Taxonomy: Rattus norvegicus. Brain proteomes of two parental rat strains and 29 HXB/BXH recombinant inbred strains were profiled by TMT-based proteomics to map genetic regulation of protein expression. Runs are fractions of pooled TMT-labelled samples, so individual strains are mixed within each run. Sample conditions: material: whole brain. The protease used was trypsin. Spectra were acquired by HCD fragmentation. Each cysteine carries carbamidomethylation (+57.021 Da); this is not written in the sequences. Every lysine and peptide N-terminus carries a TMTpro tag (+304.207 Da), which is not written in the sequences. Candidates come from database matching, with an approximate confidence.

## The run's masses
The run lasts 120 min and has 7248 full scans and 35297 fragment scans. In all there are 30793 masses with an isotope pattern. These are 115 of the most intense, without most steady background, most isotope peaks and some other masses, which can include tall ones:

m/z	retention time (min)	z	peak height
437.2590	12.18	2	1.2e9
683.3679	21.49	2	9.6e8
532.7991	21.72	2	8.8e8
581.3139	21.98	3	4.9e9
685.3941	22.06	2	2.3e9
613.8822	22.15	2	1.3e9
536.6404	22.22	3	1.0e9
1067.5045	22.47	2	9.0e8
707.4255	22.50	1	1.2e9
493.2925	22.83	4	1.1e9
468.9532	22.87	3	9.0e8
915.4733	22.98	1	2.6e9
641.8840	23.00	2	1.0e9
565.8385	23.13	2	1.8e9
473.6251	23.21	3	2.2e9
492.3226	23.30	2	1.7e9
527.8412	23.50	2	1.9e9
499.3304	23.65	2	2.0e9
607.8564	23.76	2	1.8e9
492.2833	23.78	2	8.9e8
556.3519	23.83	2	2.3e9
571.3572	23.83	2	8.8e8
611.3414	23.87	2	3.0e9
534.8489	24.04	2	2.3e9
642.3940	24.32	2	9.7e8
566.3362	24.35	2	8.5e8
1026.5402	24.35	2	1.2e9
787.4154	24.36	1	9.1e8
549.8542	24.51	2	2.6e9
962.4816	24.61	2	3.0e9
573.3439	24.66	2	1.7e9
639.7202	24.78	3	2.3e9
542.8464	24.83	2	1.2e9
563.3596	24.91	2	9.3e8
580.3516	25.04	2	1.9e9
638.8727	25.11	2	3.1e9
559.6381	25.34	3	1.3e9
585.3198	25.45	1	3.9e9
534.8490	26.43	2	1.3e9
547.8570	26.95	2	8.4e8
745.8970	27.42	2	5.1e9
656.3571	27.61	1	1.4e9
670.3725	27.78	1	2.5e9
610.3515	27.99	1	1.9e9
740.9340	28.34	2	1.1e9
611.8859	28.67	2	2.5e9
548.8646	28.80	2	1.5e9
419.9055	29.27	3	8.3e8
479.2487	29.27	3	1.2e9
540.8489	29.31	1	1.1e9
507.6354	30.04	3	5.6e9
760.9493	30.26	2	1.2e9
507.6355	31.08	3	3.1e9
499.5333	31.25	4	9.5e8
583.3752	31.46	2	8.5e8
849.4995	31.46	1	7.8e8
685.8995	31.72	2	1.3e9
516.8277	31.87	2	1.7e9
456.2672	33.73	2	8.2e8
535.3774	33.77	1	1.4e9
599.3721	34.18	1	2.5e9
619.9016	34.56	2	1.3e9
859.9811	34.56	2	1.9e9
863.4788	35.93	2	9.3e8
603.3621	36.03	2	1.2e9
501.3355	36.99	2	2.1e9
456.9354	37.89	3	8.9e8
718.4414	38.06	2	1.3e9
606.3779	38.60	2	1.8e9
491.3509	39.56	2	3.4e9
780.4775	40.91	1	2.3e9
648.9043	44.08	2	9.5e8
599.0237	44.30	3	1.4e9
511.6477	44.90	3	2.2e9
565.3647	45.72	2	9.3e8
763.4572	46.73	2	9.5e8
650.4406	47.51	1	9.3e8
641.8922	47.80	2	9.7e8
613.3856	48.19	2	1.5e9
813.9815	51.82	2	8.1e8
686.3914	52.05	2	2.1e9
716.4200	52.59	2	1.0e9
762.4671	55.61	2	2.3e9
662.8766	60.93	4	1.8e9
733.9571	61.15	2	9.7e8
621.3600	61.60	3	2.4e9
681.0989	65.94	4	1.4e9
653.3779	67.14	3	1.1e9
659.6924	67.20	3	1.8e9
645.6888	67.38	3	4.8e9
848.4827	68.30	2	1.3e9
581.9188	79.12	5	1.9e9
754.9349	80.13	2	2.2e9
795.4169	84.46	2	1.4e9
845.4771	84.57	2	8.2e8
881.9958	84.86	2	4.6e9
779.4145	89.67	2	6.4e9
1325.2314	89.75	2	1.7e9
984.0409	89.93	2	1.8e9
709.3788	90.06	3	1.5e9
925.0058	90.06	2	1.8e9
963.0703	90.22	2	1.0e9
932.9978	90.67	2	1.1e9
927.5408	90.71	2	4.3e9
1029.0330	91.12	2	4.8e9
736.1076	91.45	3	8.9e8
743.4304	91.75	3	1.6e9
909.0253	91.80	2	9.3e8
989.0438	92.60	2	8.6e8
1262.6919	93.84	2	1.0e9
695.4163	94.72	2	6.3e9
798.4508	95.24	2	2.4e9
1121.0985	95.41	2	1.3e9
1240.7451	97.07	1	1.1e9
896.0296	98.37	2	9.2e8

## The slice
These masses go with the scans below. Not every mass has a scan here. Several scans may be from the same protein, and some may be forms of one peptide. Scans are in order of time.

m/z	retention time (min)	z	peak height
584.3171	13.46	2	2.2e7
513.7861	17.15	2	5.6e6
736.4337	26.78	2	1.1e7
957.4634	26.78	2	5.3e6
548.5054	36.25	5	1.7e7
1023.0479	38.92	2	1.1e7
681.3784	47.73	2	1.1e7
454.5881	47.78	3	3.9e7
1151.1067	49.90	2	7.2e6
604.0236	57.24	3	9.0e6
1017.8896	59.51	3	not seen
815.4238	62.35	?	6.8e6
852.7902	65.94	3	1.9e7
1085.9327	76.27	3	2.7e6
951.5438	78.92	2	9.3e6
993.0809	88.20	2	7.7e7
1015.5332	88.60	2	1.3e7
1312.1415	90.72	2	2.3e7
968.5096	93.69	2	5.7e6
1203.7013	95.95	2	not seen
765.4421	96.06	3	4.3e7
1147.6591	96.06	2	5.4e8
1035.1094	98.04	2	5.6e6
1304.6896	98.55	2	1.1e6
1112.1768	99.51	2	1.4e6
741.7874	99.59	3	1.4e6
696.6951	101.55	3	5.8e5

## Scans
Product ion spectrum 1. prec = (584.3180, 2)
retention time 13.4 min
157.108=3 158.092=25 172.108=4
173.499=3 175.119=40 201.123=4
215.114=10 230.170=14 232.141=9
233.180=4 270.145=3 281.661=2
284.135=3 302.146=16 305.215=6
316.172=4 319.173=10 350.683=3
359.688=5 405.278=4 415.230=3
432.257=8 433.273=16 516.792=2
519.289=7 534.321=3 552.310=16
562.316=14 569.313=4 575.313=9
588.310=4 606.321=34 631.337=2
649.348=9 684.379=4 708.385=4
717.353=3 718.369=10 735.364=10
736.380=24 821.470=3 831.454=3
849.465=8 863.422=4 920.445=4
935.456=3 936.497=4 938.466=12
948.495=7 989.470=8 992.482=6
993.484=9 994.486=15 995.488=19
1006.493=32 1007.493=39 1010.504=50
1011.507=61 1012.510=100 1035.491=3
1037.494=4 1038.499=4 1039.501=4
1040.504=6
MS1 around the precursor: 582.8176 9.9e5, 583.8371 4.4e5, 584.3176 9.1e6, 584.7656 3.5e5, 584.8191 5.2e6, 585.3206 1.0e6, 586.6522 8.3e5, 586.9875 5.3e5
Marked peaks: {"157.11": "y1-H2O", "158.09": "y1-NH3", "175.12": "y1", "215.11": "y2-NH3", "232.14": "y2", "302.15": "y3-NH3", "305.22": "tag ion", "319.17": "y3", "405.28": "a1", "415.23": "y4-NH3", "432.26": "y4", "433.27": "b1", "519.29": "y5", "534.32": "a2", "562.32": "b2", "575.31": "precursor-H2O^2+", "588.31": "y6-H2O", "606.32": "y6", "631.34": "b3-H2O", "649.35": "b3", "708.39": "a4", "717.35": "y7-H2O", "718.37": "b4-H2O", "735.36": "y7", "736.38": "b4", "821.47": "a5", "831.45": "b5-H2O", "849.47": "b5", "936.50": "b6"}
Sequence: QESSLSGR
Reliability: 0.99
From: Caskin-1 (Caskin1, Q8VHK2)

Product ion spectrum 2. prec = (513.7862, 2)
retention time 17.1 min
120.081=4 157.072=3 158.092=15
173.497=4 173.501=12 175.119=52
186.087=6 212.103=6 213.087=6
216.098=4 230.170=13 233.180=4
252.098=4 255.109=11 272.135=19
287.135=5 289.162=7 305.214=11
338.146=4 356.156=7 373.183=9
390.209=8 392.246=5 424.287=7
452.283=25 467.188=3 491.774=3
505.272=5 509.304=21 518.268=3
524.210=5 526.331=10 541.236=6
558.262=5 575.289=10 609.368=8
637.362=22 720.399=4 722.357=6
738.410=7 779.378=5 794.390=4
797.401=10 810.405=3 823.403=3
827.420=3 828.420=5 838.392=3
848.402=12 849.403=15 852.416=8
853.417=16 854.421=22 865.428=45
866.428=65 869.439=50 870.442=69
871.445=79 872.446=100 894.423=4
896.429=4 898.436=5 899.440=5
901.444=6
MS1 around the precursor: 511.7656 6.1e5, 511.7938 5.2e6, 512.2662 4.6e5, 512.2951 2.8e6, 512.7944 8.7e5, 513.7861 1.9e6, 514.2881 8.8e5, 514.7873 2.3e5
Marked peaks: {"120.08": "Imm-F", "158.09": "y1-NH3", "175.12": "y1", "216.10": "int. TGG", "272.14": "y3-NH3", "287.14": "int. GQT", "289.16": "y3", "305.21": "tag ion", "373.18": "y4-NH3", "390.21": "y4", "424.29": "a1", "452.28": "b1", "505.27": "precursor-NH3^2+", "509.30": "b2", "518.27": "y5", "558.26": "y6-NH3", "575.29": "y6", "609.37": "a3", "637.36": "b3", "720.40": "b4-H2O", "738.41": "b4"}
Sequence: FGQTGGR
Reliability: 0.25
Other candidates: FGQGTGR [0.10]; something else [0.65]

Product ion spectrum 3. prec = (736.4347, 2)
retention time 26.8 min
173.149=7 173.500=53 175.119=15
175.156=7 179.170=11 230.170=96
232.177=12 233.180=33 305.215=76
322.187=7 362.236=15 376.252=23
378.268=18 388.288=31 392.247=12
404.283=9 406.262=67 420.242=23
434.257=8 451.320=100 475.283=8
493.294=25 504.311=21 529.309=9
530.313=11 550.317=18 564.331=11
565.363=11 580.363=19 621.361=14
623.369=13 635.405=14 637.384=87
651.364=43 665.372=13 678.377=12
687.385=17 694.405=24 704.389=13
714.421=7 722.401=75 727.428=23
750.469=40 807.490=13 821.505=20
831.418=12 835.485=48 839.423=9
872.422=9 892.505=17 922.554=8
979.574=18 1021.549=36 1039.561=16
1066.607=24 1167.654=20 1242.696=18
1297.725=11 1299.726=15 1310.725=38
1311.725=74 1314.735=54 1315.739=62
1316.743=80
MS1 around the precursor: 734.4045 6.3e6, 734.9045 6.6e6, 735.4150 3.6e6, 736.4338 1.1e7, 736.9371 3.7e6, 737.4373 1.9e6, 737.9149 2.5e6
Marked peaks: {"305.22": "tag ion", "378.27": "a1", "406.26": "b1", "451.32": "y1", "475.28": "b2-H2O", "493.29": "b2", "550.32": "b3", "580.36": "y2", "623.37": "a4", "637.38": "y3", "651.36": "b4", "694.41": "a5", "704.39": "b5-H2O", "722.40": "b5", "727.43": "precursor-H2O^2+", "750.47": "y4", "807.49": "a6", "821.51": "y5", "835.49": "b6", "892.51": "b7", "922.55": "y6", "979.57": "y7", "1021.55": "b8", "1066.61": "y8"}
Sequence: TSGTALGEK
Reliability: 0.99
From: Elongin-A (Eloa, Q63187)

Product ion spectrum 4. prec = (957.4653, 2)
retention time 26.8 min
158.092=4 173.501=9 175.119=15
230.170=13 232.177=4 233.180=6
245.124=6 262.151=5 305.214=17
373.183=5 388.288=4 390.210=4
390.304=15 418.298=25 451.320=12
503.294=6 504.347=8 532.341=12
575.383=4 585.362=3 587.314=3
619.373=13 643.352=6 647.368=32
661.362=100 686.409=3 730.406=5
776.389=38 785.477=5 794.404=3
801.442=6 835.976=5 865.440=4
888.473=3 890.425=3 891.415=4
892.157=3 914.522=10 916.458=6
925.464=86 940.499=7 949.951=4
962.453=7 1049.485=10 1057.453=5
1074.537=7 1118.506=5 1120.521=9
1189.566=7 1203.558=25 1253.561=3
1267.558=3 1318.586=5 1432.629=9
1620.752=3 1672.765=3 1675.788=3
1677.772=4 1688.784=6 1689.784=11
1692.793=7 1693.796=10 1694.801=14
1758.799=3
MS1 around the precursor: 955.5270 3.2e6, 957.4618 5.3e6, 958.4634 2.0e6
Marked peaks: {"158.09": "y1-NH3", "175.12": "y1", "245.12": "y2-NH3", "262.15": "y2", "305.21": "tag ion", "373.18": "y3-NH3", "390.21": "y3", "390.30": "a1", "418.30": "b1", "503.29": "y4", "504.35": "a2", "532.34": "b2", "587.31": "y5-NH3", "619.37": "a3", "643.35": "y6-H2O", "647.37": "b3", "661.36": "y6", "730.41": "b4-CH4SO", "776.39": "y7", "794.40": "b4", "801.44": "b5-CH4SO", "865.44": "b5", "888.47": "b6-CH4SO", "891.42": "y8", "925.46": "precursor-CH4SO^2+", "962.45": "y9", "1049.49": "y10", "1074.54": "b8-CH4SO", "1120.52": "y11", "1189.57": "b9-CH4SO", "1203.56": "y12-CH4SO", "1253.56": "b9", "1267.56": "y12", "1318.59": "y13-CH4SO", "1432.63": "y14-CH4SO"}
Sequence: LNDM[Oxidation]ASADDGTLQSR
Reliability: 0.99
From: Ran-binding protein 3 (Ranbp3, A0A8I5ZVI9)

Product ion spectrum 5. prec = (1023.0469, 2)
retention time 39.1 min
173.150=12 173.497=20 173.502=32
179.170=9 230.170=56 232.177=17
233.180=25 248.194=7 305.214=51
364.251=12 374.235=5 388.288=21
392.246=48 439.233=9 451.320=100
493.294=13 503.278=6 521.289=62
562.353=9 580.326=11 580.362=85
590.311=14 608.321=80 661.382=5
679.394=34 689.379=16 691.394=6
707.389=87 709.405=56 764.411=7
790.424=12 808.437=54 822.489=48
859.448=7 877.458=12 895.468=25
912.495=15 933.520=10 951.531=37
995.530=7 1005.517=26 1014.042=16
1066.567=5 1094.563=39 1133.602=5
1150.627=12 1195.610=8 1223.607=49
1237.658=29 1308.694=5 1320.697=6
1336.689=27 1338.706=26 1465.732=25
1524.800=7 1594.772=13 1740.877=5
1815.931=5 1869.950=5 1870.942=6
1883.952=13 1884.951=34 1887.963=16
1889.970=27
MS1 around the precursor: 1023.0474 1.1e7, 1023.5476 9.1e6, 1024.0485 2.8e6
Marked peaks: {"305.21": "tag ion", "364.25": "a1", "392.25": "b1", "451.32": "y1", "493.29": "a2", "503.28": "b2-H2O", "521.29": "b2", "562.35": "y2-H2O", "580.33": "a3", "580.36": "y2", "590.31": "b3-H2O", "608.32": "b3", "679.39": "a4", "689.38": "b4-H2O", "691.39": "y3-H2O", "707.39": "b4", "709.41": "y3", "790.42": "b5-H2O", "808.44": "b5", "822.49": "y4", "877.46": "b6-H2O", "895.47": "b6", "933.52": "y5-H2O", "951.53": "y5", "1005.52": "b7-H2O", "1014.04": "precursor-H2O^2+", "1066.57": "a8", "1094.56": "b8", "1133.60": "y7-NH3", "1150.63": "y7", "1195.61": "a9", "1223.61": "b9", "1237.66": "y8", "1308.69": "a10", "1320.70": "y9-H2O", "1336.69": "b10", "1338.71": "y9", "1465.73": "b11", "1524.80": "y11", "1594.77": "b12"}
Sequence: SESVTSQAELEEK
Reliability: 0.99
From: NIPA magnesium transporter 1 (Nipa1, A0ABK0LT49)

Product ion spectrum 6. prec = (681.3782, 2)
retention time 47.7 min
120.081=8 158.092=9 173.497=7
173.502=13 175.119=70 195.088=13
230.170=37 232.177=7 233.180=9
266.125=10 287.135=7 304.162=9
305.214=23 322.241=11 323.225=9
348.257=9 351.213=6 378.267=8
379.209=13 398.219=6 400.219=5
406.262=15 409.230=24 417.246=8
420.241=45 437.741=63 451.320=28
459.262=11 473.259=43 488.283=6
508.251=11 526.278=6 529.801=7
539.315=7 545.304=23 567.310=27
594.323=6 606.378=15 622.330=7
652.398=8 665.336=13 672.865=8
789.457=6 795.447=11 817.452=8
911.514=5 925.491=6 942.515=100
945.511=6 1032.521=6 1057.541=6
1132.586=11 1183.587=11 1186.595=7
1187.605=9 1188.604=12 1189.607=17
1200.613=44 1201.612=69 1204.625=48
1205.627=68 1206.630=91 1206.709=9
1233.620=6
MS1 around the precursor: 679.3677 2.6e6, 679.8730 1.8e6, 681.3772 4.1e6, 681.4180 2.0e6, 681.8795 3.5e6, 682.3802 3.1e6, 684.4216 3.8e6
Marked peaks: {"120.08": "Imm-F", "158.09": "y1-NH3", "175.12": "y1", "195.09": "int. HG", "266.13": "int. HGA", "287.14": "y2-NH3", "304.16": "y2", "305.21": "tag ion", "379.21": "int. LHGA", "398.22": "int. FLH", "400.22": "y3-NH3", "409.23": "b4^2+", "417.25": "y3", "420.24": "b1", "437.74": "b5^2+", "473.26": "b6^2+", "488.28": "y4", "529.80": "b7^2+", "539.32": "a2", "545.30": "y5", "567.31": "b2", "594.32": "b8^2+", "652.40": "a3", "665.34": "y6-NH3", "672.87": "precursor-NH3^2+", "789.46": "a4", "795.45": "y7", "817.45": "b4", "925.49": "y8-NH3", "942.52": "y8", "945.51": "b6"}
Sequence: DFLHGALER
Reliability: 0.99
From: Protein unc-13 homolog A (Unc13a, Q62768)

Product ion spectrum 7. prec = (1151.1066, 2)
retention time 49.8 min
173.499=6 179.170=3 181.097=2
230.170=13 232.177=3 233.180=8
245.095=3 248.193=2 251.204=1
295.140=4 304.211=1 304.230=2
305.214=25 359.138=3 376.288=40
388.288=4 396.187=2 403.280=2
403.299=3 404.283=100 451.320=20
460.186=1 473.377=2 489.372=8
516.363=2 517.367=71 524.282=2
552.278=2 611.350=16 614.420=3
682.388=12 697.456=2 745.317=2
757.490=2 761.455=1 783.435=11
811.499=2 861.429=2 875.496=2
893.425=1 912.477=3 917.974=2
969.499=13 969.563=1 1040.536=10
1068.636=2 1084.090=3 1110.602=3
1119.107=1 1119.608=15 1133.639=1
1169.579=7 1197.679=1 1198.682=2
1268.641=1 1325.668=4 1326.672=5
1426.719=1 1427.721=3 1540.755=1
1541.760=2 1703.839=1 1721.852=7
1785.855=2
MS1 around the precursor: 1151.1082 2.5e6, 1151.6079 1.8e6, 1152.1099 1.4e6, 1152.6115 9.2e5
Marked peaks: {"245.10": "int. PM[Oxidation]", "305.21": "tag ion", "359.14": "int. PM[Oxidation]N", "376.29": "a1", "404.28": "b1", "451.32": "y1", "460.19": "int. PM[Oxidation]NT", "489.37": "a2", "517.37": "b2", "611.35": "y2", "614.42": "b3", "682.39": "y3", "697.46": "b4-CH4SO", "761.46": "b4", "783.44": "y4", "811.50": "b5-CH4SO", "875.50": "b5", "912.48": "y5", "969.50": "y6", "969.56": "b7-CH4SO", "1040.54": "y7", "1068.64": "b8-CH4SO", "1119.11": "precursor-CH4SO^2+", "1169.58": "y8", "1197.68": "b9-CH4SO", "1198.68": "b9-CH4SO isotope", "1268.64": "y9", "1325.67": "y10", "1326.67": "y10 isotope", "1426.72": "y11", "1540.76": "y12", "1541.76": "y12 isotope"}
Sequence: VLPM[Oxidation]NTGVEAGETACK
Reliability: 0.99
From: Ornithine aminotransferase, mitochondrial (Oat, P04182)

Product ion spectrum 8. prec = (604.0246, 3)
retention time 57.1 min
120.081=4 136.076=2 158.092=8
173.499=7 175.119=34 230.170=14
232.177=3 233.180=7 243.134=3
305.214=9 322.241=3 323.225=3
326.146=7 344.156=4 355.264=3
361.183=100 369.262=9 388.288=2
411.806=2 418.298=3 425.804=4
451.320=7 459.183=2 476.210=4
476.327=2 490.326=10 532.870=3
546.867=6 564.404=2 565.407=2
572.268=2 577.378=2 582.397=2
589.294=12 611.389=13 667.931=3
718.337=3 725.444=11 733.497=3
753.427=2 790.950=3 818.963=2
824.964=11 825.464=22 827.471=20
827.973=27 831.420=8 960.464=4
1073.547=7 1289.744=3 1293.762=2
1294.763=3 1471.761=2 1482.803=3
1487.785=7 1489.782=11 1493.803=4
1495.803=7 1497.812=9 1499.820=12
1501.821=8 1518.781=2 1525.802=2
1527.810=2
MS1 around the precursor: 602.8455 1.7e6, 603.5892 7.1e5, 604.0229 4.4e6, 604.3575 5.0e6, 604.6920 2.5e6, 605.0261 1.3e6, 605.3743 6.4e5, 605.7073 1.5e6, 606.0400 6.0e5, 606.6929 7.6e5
Marked peaks: {"158.09": "y1-NH3", "175.12": "y1", "243.13": "int. IE", "305.21": "tag ion", "344.16": "y3-NH3", "361.18": "y3", "369.26": "b1^2+", "425.80": "b2^2+", "459.18": "y4-NH3", "476.21": "y4", "490.33": "b3^2+", "546.87": "b4^2+", "572.27": "y5-NH3", "589.29": "y5", "611.39": "b5^2+", "667.93": "b6^2+", "718.34": "y6", "725.44": "b7^2+", "831.42": "y7", "960.46": "y8", "1073.55": "y9"}
Sequence: KIELELDGER
Reliability: 0.99
From: Diacylglycerol kinase (Dgke, A0A096UWG9)

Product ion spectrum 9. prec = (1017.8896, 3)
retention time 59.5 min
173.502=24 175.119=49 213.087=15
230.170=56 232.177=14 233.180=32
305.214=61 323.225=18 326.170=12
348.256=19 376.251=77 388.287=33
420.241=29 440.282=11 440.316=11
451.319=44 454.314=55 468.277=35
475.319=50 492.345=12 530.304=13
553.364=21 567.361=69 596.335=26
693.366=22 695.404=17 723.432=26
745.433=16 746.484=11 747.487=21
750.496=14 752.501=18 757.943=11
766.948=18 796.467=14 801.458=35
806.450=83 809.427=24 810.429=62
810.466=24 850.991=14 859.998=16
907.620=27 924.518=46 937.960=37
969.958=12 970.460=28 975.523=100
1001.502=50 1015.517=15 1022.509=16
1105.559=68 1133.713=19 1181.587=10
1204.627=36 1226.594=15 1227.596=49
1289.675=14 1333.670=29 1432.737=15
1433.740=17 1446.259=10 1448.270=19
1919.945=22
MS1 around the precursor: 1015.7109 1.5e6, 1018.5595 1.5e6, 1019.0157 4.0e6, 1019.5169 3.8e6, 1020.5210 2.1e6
Marked peaks: {"175.12": "y1", "213.09": "int. PD", "305.21": "tag ion", "326.17": "int. PDI", "348.26": "a1", "376.25": "b1", "454.31": "b3^2+", "475.32": "b2", "530.30": "y4", "567.36": "b5^2+", "693.37": "y5", "723.43": "b8^2+", "757.94": "b9-H2O^2+", "766.95": "b9^2+", "801.46": "b10-H2O^2+", "806.45": "y6", "810.47": "b10^2+", "850.99": "b11-H2O^2+", "860.00": "b11^2+", "907.62": "b3", "924.52": "b12^2+", "1001.50": "y8-NH3", "1105.56": "y9", "1133.71": "b5", "1204.63": "y10", "1333.67": "y11", "1432.74": "y12", "1433.74": "y12 isotope"}
Sequence: AVKPEPTNSSVEVSPDIYQQVR
Reliability: 0.99
From: DNA-binding protein SATB (Satb2, A6IP31)

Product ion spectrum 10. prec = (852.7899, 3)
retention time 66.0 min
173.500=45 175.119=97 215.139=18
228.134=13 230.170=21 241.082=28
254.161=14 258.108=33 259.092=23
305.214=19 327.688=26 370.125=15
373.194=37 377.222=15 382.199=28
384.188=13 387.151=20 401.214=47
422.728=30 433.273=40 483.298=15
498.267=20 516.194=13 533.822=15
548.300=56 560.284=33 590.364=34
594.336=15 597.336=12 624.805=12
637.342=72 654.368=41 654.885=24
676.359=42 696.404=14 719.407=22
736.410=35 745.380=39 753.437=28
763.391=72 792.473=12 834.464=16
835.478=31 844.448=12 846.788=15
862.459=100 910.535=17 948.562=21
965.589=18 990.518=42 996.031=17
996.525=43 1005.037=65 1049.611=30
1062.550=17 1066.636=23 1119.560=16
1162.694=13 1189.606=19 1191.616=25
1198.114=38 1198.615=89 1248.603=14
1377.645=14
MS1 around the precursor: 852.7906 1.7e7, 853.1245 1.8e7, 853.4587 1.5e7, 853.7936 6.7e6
Marked peaks: {"175.12": "y1", "215.14": "int. LT", "228.13": "int. VQ", "241.08": "int. EE-H2O", "254.16": "int. PR", "258.11": "int. QE", "259.09": "int. EE", "305.21": "tag ion", "327.69": "y5^2+", "377.22": "y6^2+", "384.19": "y3-NH3", "387.15": "int. QEE", "401.21": "y3", "433.27": "b1", "483.30": "y8^2+", "516.19": "int. QEEE", "533.82": "y9^2+", "548.30": "b2", "590.36": "y10^2+", "637.34": "y5-NH3", "654.37": "y5", "654.89": "y11^2+", "676.36": "b3", "719.41": "y12^2+", "736.41": "y6-NH3", "745.38": "b4-H2O", "753.44": "y6", "763.39": "b4", "834.46": "a5", "835.48": "y7-NH3", "844.45": "b5-H2O", "846.79": "precursor-H2O^3+", "862.46": "b5", "948.56": "y8-NH3", "965.59": "y8", "990.52": "b6", "996.03": "y17-H2O^2+", "996.53": "y17-NH3^2+", "1005.04": "y17^2+", "1049.61": "y9-NH3", "1062.55": "y18^2+", "1066.64": "y9", "1119.56": "b7", "1162.69": "y10-NH3", "1191.62": "b18^2+", "1248.60": "b8", "1377.65": "b9"}
Sequence: QDQSVQEEELTLVVPRPER
Reliability: 0.99
From: CRACD like (Cracdl, A0A8I6AQQ3)

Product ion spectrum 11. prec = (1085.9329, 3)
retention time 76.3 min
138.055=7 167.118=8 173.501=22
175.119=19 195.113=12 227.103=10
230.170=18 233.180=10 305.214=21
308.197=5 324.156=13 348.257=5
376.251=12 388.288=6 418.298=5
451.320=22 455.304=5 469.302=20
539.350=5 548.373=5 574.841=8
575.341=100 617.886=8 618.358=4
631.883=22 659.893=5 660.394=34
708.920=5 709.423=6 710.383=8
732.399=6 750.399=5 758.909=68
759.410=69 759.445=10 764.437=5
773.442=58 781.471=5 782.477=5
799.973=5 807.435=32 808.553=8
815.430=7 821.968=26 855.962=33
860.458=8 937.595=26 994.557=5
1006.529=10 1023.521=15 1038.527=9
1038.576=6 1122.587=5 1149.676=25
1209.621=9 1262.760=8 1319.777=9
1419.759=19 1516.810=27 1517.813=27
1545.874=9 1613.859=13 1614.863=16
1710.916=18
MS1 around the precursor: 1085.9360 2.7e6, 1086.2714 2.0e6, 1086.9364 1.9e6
Marked peaks: {"167.12": "int. PP-CO", "175.12": "y1", "195.11": "int. PP", "227.10": "int. EP", "305.21": "tag ion", "308.20": "int. PPL", "324.16": "int. PEP", "348.26": "a1", "376.25": "b1", "469.30": "b3^2+", "575.34": "b5^2+", "618.36": "y6", "631.88": "b6^2+", "660.39": "b7^2+", "708.92": "b8^2+", "709.42": "b8^2+ isotope", "710.38": "y13^2+", "732.40": "y7", "750.40": "y14-NH3^2+", "758.91": "y14^2+", "759.41": "y14^2+ isotope", "764.44": "b9-H2O^2+", "773.44": "b9^2+", "807.44": "y15^2+", "808.55": "b2", "821.97": "b10^2+", "855.96": "y16^2+", "860.46": "y8", "937.60": "b3", "1023.52": "y9", "1122.59": "y10", "1149.68": "b5", "1209.62": "y11", "1262.76": "b6", "1319.78": "b7", "1419.76": "y13", "1516.81": "y14", "1517.81": "y14 isotope", "1545.87": "b9", "1613.86": "y15", "1614.86": "y15 isotope", "1710.92": "y16"}
Sequence: AKEPDIGPEPPPPLSVYQNGTATIR
Reliability: 0.99
From: Caskin-1 (Caskin1, Q8VHK2)

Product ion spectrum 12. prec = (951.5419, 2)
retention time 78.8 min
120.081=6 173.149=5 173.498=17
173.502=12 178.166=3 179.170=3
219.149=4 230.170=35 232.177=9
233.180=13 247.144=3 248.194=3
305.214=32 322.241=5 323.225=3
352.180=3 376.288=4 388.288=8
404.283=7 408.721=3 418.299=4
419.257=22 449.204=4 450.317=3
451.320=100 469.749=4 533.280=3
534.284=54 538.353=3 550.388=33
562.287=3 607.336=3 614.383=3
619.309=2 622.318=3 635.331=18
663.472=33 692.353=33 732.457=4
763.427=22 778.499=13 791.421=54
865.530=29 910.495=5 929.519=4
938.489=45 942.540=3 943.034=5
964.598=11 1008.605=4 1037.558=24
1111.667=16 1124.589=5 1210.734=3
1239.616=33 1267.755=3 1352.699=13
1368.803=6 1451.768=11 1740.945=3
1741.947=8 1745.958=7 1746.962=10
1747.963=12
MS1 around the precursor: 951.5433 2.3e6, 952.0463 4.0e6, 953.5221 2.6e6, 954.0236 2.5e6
Marked peaks: {"120.08": "Imm-F", "219.15": "int. VF-CO", "247.14": "int. VF", "305.21": "tag ion", "419.26": "b1", "449.20": "int. FVSD", "451.32": "y1", "534.28": "b2", "550.39": "y2", "607.34": "a3", "635.33": "b3", "663.47": "y3", "692.35": "b4", "763.43": "a5", "778.50": "y4", "791.42": "b5", "865.53": "y5", "910.50": "a6", "938.49": "b6", "942.54": "precursor-H2O^2+", "943.03": "precursor-NH3^2+", "964.60": "y6", "1037.56": "b7", "1111.67": "y7", "1124.59": "b8", "1210.73": "y8", "1239.62": "b9", "1267.76": "y9", "1352.70": "b10", "1368.80": "y10", "1451.77": "b11"}
Sequence: NDTGVFVSDIVK
Reliability: 0.99
From: Multiple PDZ domain protein (Mpdz, O55164)

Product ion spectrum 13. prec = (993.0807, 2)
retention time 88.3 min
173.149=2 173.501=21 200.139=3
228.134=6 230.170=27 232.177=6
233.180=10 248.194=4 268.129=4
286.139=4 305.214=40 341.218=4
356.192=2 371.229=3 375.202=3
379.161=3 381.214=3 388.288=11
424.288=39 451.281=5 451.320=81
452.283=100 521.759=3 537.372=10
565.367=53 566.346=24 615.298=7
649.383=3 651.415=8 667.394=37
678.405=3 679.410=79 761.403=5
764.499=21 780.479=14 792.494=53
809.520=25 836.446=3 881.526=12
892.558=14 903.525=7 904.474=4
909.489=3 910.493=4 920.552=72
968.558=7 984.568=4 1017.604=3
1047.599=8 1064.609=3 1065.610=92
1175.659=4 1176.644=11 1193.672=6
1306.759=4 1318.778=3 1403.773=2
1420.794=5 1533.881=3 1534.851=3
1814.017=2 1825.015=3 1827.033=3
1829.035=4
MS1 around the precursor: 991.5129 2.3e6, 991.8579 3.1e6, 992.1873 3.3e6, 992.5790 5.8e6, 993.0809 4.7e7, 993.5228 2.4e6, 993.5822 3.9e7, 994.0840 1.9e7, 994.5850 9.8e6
Marked peaks: {"200.14": "int. IN-CO", "228.13": "int. IN", "268.13": "int. PST-H2O", "286.14": "int. PST", "305.21": "tag ion", "341.22": "int. INL", "356.19": "int. NLQ", "424.29": "a1", "451.32": "y1", "452.28": "b1", "537.37": "a2", "565.37": "b2", "566.35": "y2", "615.30": "int. PSTLTD", "649.38": "y3-H2O", "651.42": "a3", "667.39": "y3", "679.41": "b3", "764.50": "a4", "780.48": "y4", "792.49": "b4", "881.53": "y5", "892.56": "a5", "903.53": "b5-NH3", "920.55": "b5", "968.56": "y6", "984.57": "precursor-NH3^2+", "1017.60": "b6", "1047.60": "y7-H2O", "1065.61": "y7", "1175.66": "y8-H2O", "1176.64": "y8-NH3", "1193.67": "y8", "1306.76": "y9", "1318.78": "b9", "1403.77": "y10-NH3", "1420.79": "y10", "1533.88": "y11", "1534.85": "b11"}
Sequence: FINLQPSTLTDK
Reliability: 0.99
From: Outer mitochondrial transmembrane helix translocase (Atad1, Q505J9)

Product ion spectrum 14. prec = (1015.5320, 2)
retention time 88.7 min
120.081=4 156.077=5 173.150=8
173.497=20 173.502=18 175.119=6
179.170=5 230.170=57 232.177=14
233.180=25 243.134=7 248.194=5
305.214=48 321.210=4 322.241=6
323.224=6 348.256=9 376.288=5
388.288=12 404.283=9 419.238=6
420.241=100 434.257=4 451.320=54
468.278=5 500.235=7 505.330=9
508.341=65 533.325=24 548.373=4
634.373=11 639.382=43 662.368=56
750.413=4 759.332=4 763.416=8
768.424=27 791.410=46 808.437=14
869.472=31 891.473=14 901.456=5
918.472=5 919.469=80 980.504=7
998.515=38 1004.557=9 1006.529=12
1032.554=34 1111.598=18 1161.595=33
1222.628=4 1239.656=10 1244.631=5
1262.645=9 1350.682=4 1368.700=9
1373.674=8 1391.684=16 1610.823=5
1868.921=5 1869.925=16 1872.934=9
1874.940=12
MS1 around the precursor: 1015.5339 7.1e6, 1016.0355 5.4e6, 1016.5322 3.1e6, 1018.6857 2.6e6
Marked peaks: {"243.13": "int. LE", "305.21": "tag ion", "420.24": "b1", "451.32": "y1", "500.24": "int. LEEQ", "505.33": "a2", "508.34": "y2", "533.33": "b2", "634.37": "a3", "639.38": "y3", "662.37": "b3", "750.41": "y4-H2O", "763.42": "a4", "768.42": "y4", "791.41": "b4", "869.47": "y5", "891.47": "a5", "901.46": "b5-H2O", "919.47": "b5", "980.50": "y6-H2O", "998.52": "y6", "1004.56": "a6", "1006.53": "precursor-H2O^2+", "1032.55": "b6", "1111.60": "y7", "1161.60": "b7", "1222.63": "y8-NH3", "1239.66": "y8", "1244.63": "b8-H2O", "1262.65": "b8", "1350.68": "y9-H2O", "1368.70": "y9", "1373.67": "b9-H2O", "1391.68": "b9", "1610.82": "y11"}
Sequence: DLEEQIETEMGK
Reliability: 0.99
From: Coiled-coil domain-containing protein 22 (Ccdc22, P86182)

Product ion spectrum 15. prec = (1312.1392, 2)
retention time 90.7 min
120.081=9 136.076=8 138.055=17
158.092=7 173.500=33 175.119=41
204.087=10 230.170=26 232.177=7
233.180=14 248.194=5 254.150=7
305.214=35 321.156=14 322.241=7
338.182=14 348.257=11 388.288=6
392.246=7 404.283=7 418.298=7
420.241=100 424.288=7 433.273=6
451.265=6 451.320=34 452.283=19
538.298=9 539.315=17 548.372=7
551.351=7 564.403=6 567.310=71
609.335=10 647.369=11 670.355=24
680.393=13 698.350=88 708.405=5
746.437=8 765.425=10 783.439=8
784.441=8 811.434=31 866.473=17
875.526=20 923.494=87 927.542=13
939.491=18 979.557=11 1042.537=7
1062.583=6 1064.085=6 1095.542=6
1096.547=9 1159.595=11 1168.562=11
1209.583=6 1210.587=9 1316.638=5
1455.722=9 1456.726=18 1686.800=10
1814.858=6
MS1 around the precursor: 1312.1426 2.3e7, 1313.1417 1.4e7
Marked peaks: {"120.08": "Imm-F", "136.08": "Imm-Y", "158.09": "y1-NH3", "175.12": "y1", "305.21": "tag ion", "321.16": "y2-NH3", "338.18": "y2", "392.25": "a1", "420.24": "b1", "451.27": "y3", "538.30": "y4", "539.32": "a2", "567.31": "b2", "609.34": "y5", "670.36": "a3", "698.35": "b3", "708.41": "y6", "765.43": "y7", "783.44": "a4", "784.44": "a4 isotope", "811.43": "b4", "866.47": "y8", "923.49": "y9", "939.49": "b5", "1095.54": "y11", "1168.56": "b8", "1209.58": "y12", "1210.59": "y12 isotope", "1455.72": "y14"}
Sequence: DFMIQGGDFVNGDGTGVASIYR
Reliability: 0.99
From: Peptidyl-prolyl cis-trans isomerase (Ppih, A6JZN2)

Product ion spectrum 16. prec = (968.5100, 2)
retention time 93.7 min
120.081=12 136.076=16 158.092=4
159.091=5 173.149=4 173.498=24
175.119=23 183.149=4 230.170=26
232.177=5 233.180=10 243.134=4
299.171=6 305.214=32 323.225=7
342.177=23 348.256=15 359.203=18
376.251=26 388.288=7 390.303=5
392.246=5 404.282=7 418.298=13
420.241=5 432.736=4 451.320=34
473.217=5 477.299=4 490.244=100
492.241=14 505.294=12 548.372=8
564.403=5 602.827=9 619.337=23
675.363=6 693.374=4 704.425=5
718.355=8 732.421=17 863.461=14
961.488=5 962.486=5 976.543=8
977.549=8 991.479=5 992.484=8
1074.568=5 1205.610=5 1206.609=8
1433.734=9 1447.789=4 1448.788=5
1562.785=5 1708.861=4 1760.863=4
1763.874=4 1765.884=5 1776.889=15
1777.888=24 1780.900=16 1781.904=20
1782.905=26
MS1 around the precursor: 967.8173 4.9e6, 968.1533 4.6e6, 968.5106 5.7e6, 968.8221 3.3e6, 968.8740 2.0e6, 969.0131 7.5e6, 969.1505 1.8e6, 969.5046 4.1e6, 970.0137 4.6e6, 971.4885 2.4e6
Marked peaks: {"158.09": "y1-NH3", "175.12": "y1", "305.21": "tag ion", "342.18": "y3-NH3", "348.26": "a1", "359.20": "y3", "376.25": "b1", "473.22": "y4-NH3", "477.30": "a2", "490.24": "y4", "505.29": "b2", "619.34": "b3", "704.43": "a4", "718.36": "y6", "732.42": "b4", "863.46": "b5", "976.54": "b6", "977.55": "b6 isotope"}
Sequence: AENIMLLELDMPSR
Reliability: 0.99
From: Kinesin-like protein (Kif3b, A0ABK0LAF7)

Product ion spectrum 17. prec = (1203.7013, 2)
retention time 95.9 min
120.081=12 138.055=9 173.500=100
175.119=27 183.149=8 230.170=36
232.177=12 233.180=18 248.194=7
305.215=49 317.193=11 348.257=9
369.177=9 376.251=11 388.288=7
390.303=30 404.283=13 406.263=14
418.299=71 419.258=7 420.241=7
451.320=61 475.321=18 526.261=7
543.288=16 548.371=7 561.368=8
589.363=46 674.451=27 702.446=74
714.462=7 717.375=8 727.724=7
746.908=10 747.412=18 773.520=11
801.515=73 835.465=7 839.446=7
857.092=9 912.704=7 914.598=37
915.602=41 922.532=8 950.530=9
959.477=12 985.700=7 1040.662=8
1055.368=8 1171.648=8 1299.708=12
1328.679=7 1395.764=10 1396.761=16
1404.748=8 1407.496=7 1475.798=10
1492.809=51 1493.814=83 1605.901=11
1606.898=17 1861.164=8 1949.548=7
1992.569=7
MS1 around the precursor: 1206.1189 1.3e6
Marked peaks: {"175.12": "y1", "305.22": "tag ion", "317.19": "y3", "369.18": "int. PEAA", "390.30": "a1", "418.30": "b1", "475.32": "b2", "526.26": "y5-NH3", "543.29": "y5", "561.37": "a3", "589.36": "b3", "674.45": "a4", "702.45": "b4", "746.91": "y16^2+", "747.41": "y16^2+ isotope", "773.52": "a5", "801.52": "b5", "914.60": "b6", "915.60": "b6 isotope", "1395.76": "y15", "1396.76": "y15 isotope", "1492.81": "y16", "1493.81": "y16 isotope", "1605.90": "y17", "1606.90": "y17 isotope"}
Sequence: IGNLVLPPGASLGSGLIPEAAR
Reliability: 0.90
From: FGGY carbohydrate kinase domain-containing protein (Fggy, F1LSP9)

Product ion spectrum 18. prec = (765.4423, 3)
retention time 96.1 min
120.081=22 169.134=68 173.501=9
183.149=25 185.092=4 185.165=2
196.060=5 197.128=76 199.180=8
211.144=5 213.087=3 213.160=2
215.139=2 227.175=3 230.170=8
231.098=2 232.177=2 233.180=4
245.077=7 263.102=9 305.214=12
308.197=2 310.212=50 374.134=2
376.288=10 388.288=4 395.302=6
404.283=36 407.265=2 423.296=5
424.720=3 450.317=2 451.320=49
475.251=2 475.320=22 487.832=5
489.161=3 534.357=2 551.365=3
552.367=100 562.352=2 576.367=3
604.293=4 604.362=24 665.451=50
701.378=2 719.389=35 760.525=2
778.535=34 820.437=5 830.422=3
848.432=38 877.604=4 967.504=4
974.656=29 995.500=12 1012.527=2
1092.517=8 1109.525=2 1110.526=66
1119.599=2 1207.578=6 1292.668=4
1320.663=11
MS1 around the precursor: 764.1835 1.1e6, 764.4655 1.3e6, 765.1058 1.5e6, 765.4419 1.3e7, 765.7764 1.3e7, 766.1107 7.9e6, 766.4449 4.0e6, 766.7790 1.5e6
Marked peaks: {"120.08": "Imm-F", "169.13": "int. PV-CO", "183.15": "int. PI-CO", "185.09": "int. DP-CO", "185.17": "int. VL-CO", "197.13": "int. PV", "199.18": "int. LI-CO", "211.14": "int. PI", "213.09": "int. DP", "213.16": "int. VL", "215.14": "int. IT", "227.18": "int. LI", "245.08": "int. ED", "263.10": "int. FD", "305.21": "tag ion", "308.20": "int. PIP", "310.21": "int. IPV", "376.29": "a1", "404.28": "b1", "407.27": "int. PIPV", "423.30": "int. IPVL", "451.32": "y1", "475.32": "b2", "487.83": "y6^2+", "534.36": "y2-H2O", "552.37": "y2", "576.37": "a3", "604.36": "b3", "665.45": "y3", "701.38": "b4-H2O", "719.39": "b4", "760.53": "y4-H2O", "778.54": "y4", "820.44": "a5", "830.42": "b5-H2O", "848.43": "b5", "877.60": "y5", "967.50": "a6", "974.66": "y6", "995.50": "b6", "1092.52": "b7-H2O", "1110.53": "b7", "1207.58": "b8", "1292.67": "a9", "1320.66": "b9"}
Sequence: VAEDEFDPIPVLITK
Reliability: 0.99
From: AP2-associated protein kinase 1 (Aak1, P0C1X8)

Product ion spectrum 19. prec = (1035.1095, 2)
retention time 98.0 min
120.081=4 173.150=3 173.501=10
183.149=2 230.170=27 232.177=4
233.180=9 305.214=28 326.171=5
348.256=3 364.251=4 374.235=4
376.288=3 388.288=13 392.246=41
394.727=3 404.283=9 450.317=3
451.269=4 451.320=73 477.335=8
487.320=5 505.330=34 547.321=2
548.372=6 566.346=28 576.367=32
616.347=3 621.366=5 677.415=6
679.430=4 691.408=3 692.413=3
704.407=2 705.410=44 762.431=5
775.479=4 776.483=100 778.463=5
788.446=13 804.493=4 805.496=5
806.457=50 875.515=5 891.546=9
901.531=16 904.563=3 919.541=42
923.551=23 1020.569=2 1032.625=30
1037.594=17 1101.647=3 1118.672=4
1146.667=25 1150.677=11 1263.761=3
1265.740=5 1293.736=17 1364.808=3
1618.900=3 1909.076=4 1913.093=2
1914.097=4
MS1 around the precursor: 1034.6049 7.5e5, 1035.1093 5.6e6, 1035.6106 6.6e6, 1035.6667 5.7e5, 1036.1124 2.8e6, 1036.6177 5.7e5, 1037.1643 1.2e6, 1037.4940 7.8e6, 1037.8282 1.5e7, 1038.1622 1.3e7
Marked peaks: {"120.08": "Imm-F", "305.21": "tag ion", "326.17": "int. PLD", "364.25": "a1", "392.25": "b1", "451.32": "y1", "477.34": "a2", "487.32": "b2-H2O", "505.33": "b2", "548.37": "a3", "566.35": "y2", "576.37": "b3", "677.42": "a4", "679.43": "y3", "705.41": "b4", "776.48": "y4", "778.46": "a5", "788.45": "b5-H2O", "806.46": "b5", "891.55": "a6", "901.53": "b6-H2O", "919.54": "b6", "923.55": "y5", "1020.57": "y6-NH3", "1032.63": "b7", "1037.59": "y6", "1118.67": "a8", "1146.67": "b8", "1150.68": "y7", "1263.76": "y8", "1265.74": "a9", "1293.74": "b9", "1364.81": "y9", "1618.90": "b12"}
Sequence: SLAETLLNFPLDK
Reliability: 0.99
From: Exonuclease 3'-5' domain-containing protein 2 (Exd2, B2GUW4)

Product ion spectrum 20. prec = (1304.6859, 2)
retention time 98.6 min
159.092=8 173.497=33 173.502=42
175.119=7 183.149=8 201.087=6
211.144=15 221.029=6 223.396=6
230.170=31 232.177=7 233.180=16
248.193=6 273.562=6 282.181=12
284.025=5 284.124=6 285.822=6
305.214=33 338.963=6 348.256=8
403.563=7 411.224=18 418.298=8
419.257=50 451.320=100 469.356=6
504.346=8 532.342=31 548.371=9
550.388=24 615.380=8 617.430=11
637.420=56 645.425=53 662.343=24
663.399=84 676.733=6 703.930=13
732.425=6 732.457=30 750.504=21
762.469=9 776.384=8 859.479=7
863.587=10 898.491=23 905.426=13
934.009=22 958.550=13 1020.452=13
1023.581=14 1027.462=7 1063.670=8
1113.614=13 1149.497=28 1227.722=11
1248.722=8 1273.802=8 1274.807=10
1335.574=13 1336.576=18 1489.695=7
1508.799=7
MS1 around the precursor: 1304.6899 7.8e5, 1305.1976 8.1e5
Marked peaks: {"159.09": "Imm-W", "282.18": "int. PLA", "305.21": "tag ion", "411.22": "int. PLAE", "419.26": "b1", "451.32": "y1", "550.39": "y2", "637.42": "y3", "662.34": "b3", "750.50": "y4", "776.38": "b4", "863.59": "y5", "905.43": "b5", "1020.45": "b6", "1063.67": "y7", "1149.50": "b7", "1273.80": "y9", "1274.81": "y9 isotope", "1335.57": "b8", "1336.58": "b8 isotope"}
Sequence: NQDNEDEWPLAEILSVK
Reliability: 0.99
From: Histone acetyltransferase KAT5 (Kat5, Q99MK2)

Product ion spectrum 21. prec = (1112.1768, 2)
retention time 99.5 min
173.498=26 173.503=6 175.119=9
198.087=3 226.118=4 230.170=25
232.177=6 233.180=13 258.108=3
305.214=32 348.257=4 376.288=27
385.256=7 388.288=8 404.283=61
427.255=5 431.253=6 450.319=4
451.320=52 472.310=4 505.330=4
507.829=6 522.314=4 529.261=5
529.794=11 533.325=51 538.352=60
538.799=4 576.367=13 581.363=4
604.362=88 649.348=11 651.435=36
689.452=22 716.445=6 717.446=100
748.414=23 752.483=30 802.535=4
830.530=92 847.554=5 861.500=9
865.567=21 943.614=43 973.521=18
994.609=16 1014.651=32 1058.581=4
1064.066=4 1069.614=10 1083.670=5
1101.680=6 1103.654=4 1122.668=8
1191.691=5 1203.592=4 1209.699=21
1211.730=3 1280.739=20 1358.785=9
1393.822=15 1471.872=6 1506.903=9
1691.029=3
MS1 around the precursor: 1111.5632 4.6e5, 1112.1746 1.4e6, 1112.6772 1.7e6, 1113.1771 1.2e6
Marked peaks: {"258.11": "int. QE", "305.21": "tag ion", "376.29": "a1", "404.28": "b1", "427.26": "int. EAIL", "451.32": "y1", "505.33": "a2", "533.33": "b2", "538.35": "y2", "576.37": "a3", "604.36": "b3", "651.44": "y3", "689.45": "a4", "717.45": "b4", "752.48": "y4", "802.54": "a5", "830.53": "b5", "847.55": "y5-H2O", "865.57": "y5", "943.61": "b6", "994.61": "y6", "1014.65": "b7", "1083.67": "b8-H2O", "1101.68": "b8", "1103.65": "precursor-NH3^2+", "1122.67": "y7", "1191.69": "y8-H2O", "1209.70": "y8", "1211.73": "b9-H2O", "1280.74": "y9", "1358.79": "b10", "1393.82": "y10", "1471.87": "b11", "1506.90": "y11", "1691.03": "y13"}
Sequence: VEAILLASQELTLSK
Reliability: 0.99
From: Dishevelled associated activator of morphogenesis 2 (Daam2, A0A0G2K988)

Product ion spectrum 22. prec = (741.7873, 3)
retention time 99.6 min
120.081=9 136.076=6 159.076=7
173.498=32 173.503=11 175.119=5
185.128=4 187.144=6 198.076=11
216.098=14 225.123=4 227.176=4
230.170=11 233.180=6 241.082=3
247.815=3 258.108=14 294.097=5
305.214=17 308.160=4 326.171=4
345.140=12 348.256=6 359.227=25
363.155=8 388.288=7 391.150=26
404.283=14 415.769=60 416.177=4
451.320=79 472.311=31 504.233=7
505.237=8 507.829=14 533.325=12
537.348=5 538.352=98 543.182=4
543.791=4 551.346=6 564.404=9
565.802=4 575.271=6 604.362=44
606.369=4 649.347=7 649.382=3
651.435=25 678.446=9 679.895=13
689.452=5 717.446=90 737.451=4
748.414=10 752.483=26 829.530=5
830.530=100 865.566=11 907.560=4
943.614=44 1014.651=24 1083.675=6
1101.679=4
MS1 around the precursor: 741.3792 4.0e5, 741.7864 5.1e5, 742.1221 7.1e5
The same neutral mass as scan 21, in a different charge state and at about the same time. Shared peaks include scan 21's b6, b7, b8, y1, y2, y3, y4 and y5.
Marked peaks: {"159.08": "int. AS", "185.13": "int. AI", "216.10": "int. SQ", "227.18": "int. IL", "258.11": "int. QE", "305.21": "tag ion", "345.14": "int. SQE", "404.28": "b1", "416.18": "int. ASQE", "451.32": "y1", "533.33": "b2", "538.35": "y2", "604.36": "b3", "651.44": "y3", "689.45": "a4", "717.45": "b4", "752.48": "y4", "830.53": "b5", "865.57": "y5", "943.61": "b6", "1014.65": "b7", "1083.68": "b8-H2O", "1101.68": "b8"}
Sequence: VEAILLASQELTLSK
Reliability: 0.99
From: Dishevelled associated activator of morphogenesis 2 (Daam2, A0A0G2K988)

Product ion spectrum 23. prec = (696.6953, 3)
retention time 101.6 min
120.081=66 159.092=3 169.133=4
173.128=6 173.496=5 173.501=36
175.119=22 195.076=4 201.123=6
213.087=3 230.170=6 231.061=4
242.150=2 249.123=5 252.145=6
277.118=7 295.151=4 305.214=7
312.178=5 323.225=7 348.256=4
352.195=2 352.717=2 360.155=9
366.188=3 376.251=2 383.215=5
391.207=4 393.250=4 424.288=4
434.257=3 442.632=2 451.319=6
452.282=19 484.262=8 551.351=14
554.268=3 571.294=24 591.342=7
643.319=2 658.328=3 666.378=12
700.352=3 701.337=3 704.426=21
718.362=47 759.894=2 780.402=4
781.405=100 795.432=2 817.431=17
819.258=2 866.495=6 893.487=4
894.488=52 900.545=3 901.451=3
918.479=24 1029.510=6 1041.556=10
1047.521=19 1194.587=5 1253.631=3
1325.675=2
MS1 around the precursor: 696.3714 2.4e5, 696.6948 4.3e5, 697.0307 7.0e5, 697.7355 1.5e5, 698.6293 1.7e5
Marked peaks: {"120.08": "Imm-F", "173.13": "int. TV-CO", "175.12": "y1", "201.12": "int. TV", "231.06": "int. DD", "249.12": "int. FE-CO", "277.12": "int. FE", "295.15": "y2-NH3", "305.21": "tag ion", "312.18": "y2", "366.19": "y3-NH3", "383.22": "y3", "424.29": "a1", "452.28": "b1", "484.26": "y4", "551.35": "b2", "554.27": "y5-NH3", "571.29": "y5", "666.38": "b3", "700.35": "y6-H2O", "701.34": "y6-NH3", "718.36": "y6", "781.41": "b4", "817.43": "y7", "866.50": "a5", "894.49": "b5", "901.45": "y8-NH3", "918.48": "y8", "1029.51": "y9-H2O", "1041.56": "b6", "1047.52": "y9", "1194.59": "y10", "1253.63": "b8-H2O"}
Sequence: FVDDLFETVFSTAHR
Reliability: 0.99
From: Plexin-A3 (Plxna3, D3ZPX4)

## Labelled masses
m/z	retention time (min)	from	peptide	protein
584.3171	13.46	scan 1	QESSLSGR	Caskin1
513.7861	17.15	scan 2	FGQTGGR (only a guess)	-
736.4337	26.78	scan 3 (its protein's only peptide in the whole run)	TSGTALGEK	Eloa (rests on one peptide)
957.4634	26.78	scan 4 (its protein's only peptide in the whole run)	LNDM[Oxidation]ASADDGTLQSR	Ranbp3 (rests on one peptide)
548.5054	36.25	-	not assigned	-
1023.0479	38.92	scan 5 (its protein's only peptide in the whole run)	SESVTSQAELEEK	Nipa1 (rests on one peptide)
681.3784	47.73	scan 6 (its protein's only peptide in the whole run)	DFLHGALER	Unc13a (rests on one peptide)
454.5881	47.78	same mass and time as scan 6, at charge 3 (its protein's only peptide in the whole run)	DFLHGALER	Unc13a (rests on one peptide)
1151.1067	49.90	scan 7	VLPM[Oxidation]NTGVEAGETACK	Oat
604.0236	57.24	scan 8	KIELELDGER	Dgke
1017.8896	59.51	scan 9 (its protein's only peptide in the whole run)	AVKPEPTNSSVEVSPDIYQQVR	Satb2 (rests on one peptide)
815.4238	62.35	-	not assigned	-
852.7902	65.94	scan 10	QDQSVQEEELTLVVPRPER	Cracdl
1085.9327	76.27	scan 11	AKEPDIGPEPPPPLSVYQNGTATIR	Caskin1
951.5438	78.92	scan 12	NDTGVFVSDIVK	Mpdz
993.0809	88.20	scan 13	FINLQPSTLTDK	Atad1
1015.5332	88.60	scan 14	DLEEQIETEMGK	Ccdc22
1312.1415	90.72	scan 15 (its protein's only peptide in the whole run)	DFMIQGGDFVNGDGTGVASIYR	Ppih (rests on one peptide)
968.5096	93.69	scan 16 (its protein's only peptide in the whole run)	AENIMLLELDMPSR	Kif3b (rests on one peptide)
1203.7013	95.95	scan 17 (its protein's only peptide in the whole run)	IGNLVLPPGASLGSGLIPEAAR	Fggy (rests on one peptide)
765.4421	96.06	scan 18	VAEDEFDPIPVLITK	Aak1
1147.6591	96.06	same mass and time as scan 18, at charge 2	VAEDEFDPIPVLITK	Aak1
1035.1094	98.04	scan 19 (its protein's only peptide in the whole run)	SLAETLLNFPLDK	Exd2 (rests on one peptide)
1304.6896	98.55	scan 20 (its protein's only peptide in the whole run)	NQDNEDEWPLAEILSVK	Kat5 (rests on one peptide)
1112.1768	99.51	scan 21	VEAILLASQELTLSK	Daam2
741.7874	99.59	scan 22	VEAILLASQELTLSK	Daam2
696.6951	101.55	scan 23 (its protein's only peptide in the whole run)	FVDDLFETVFSTAHR	Plxna3 (rests on one peptide)

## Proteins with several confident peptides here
- Scans 1 and 11: 2 peptides of Caskin-1 (Caskin1, Q8VHK2). These scans cover residues 695-702 and 1155-1179 of its 1430 residues.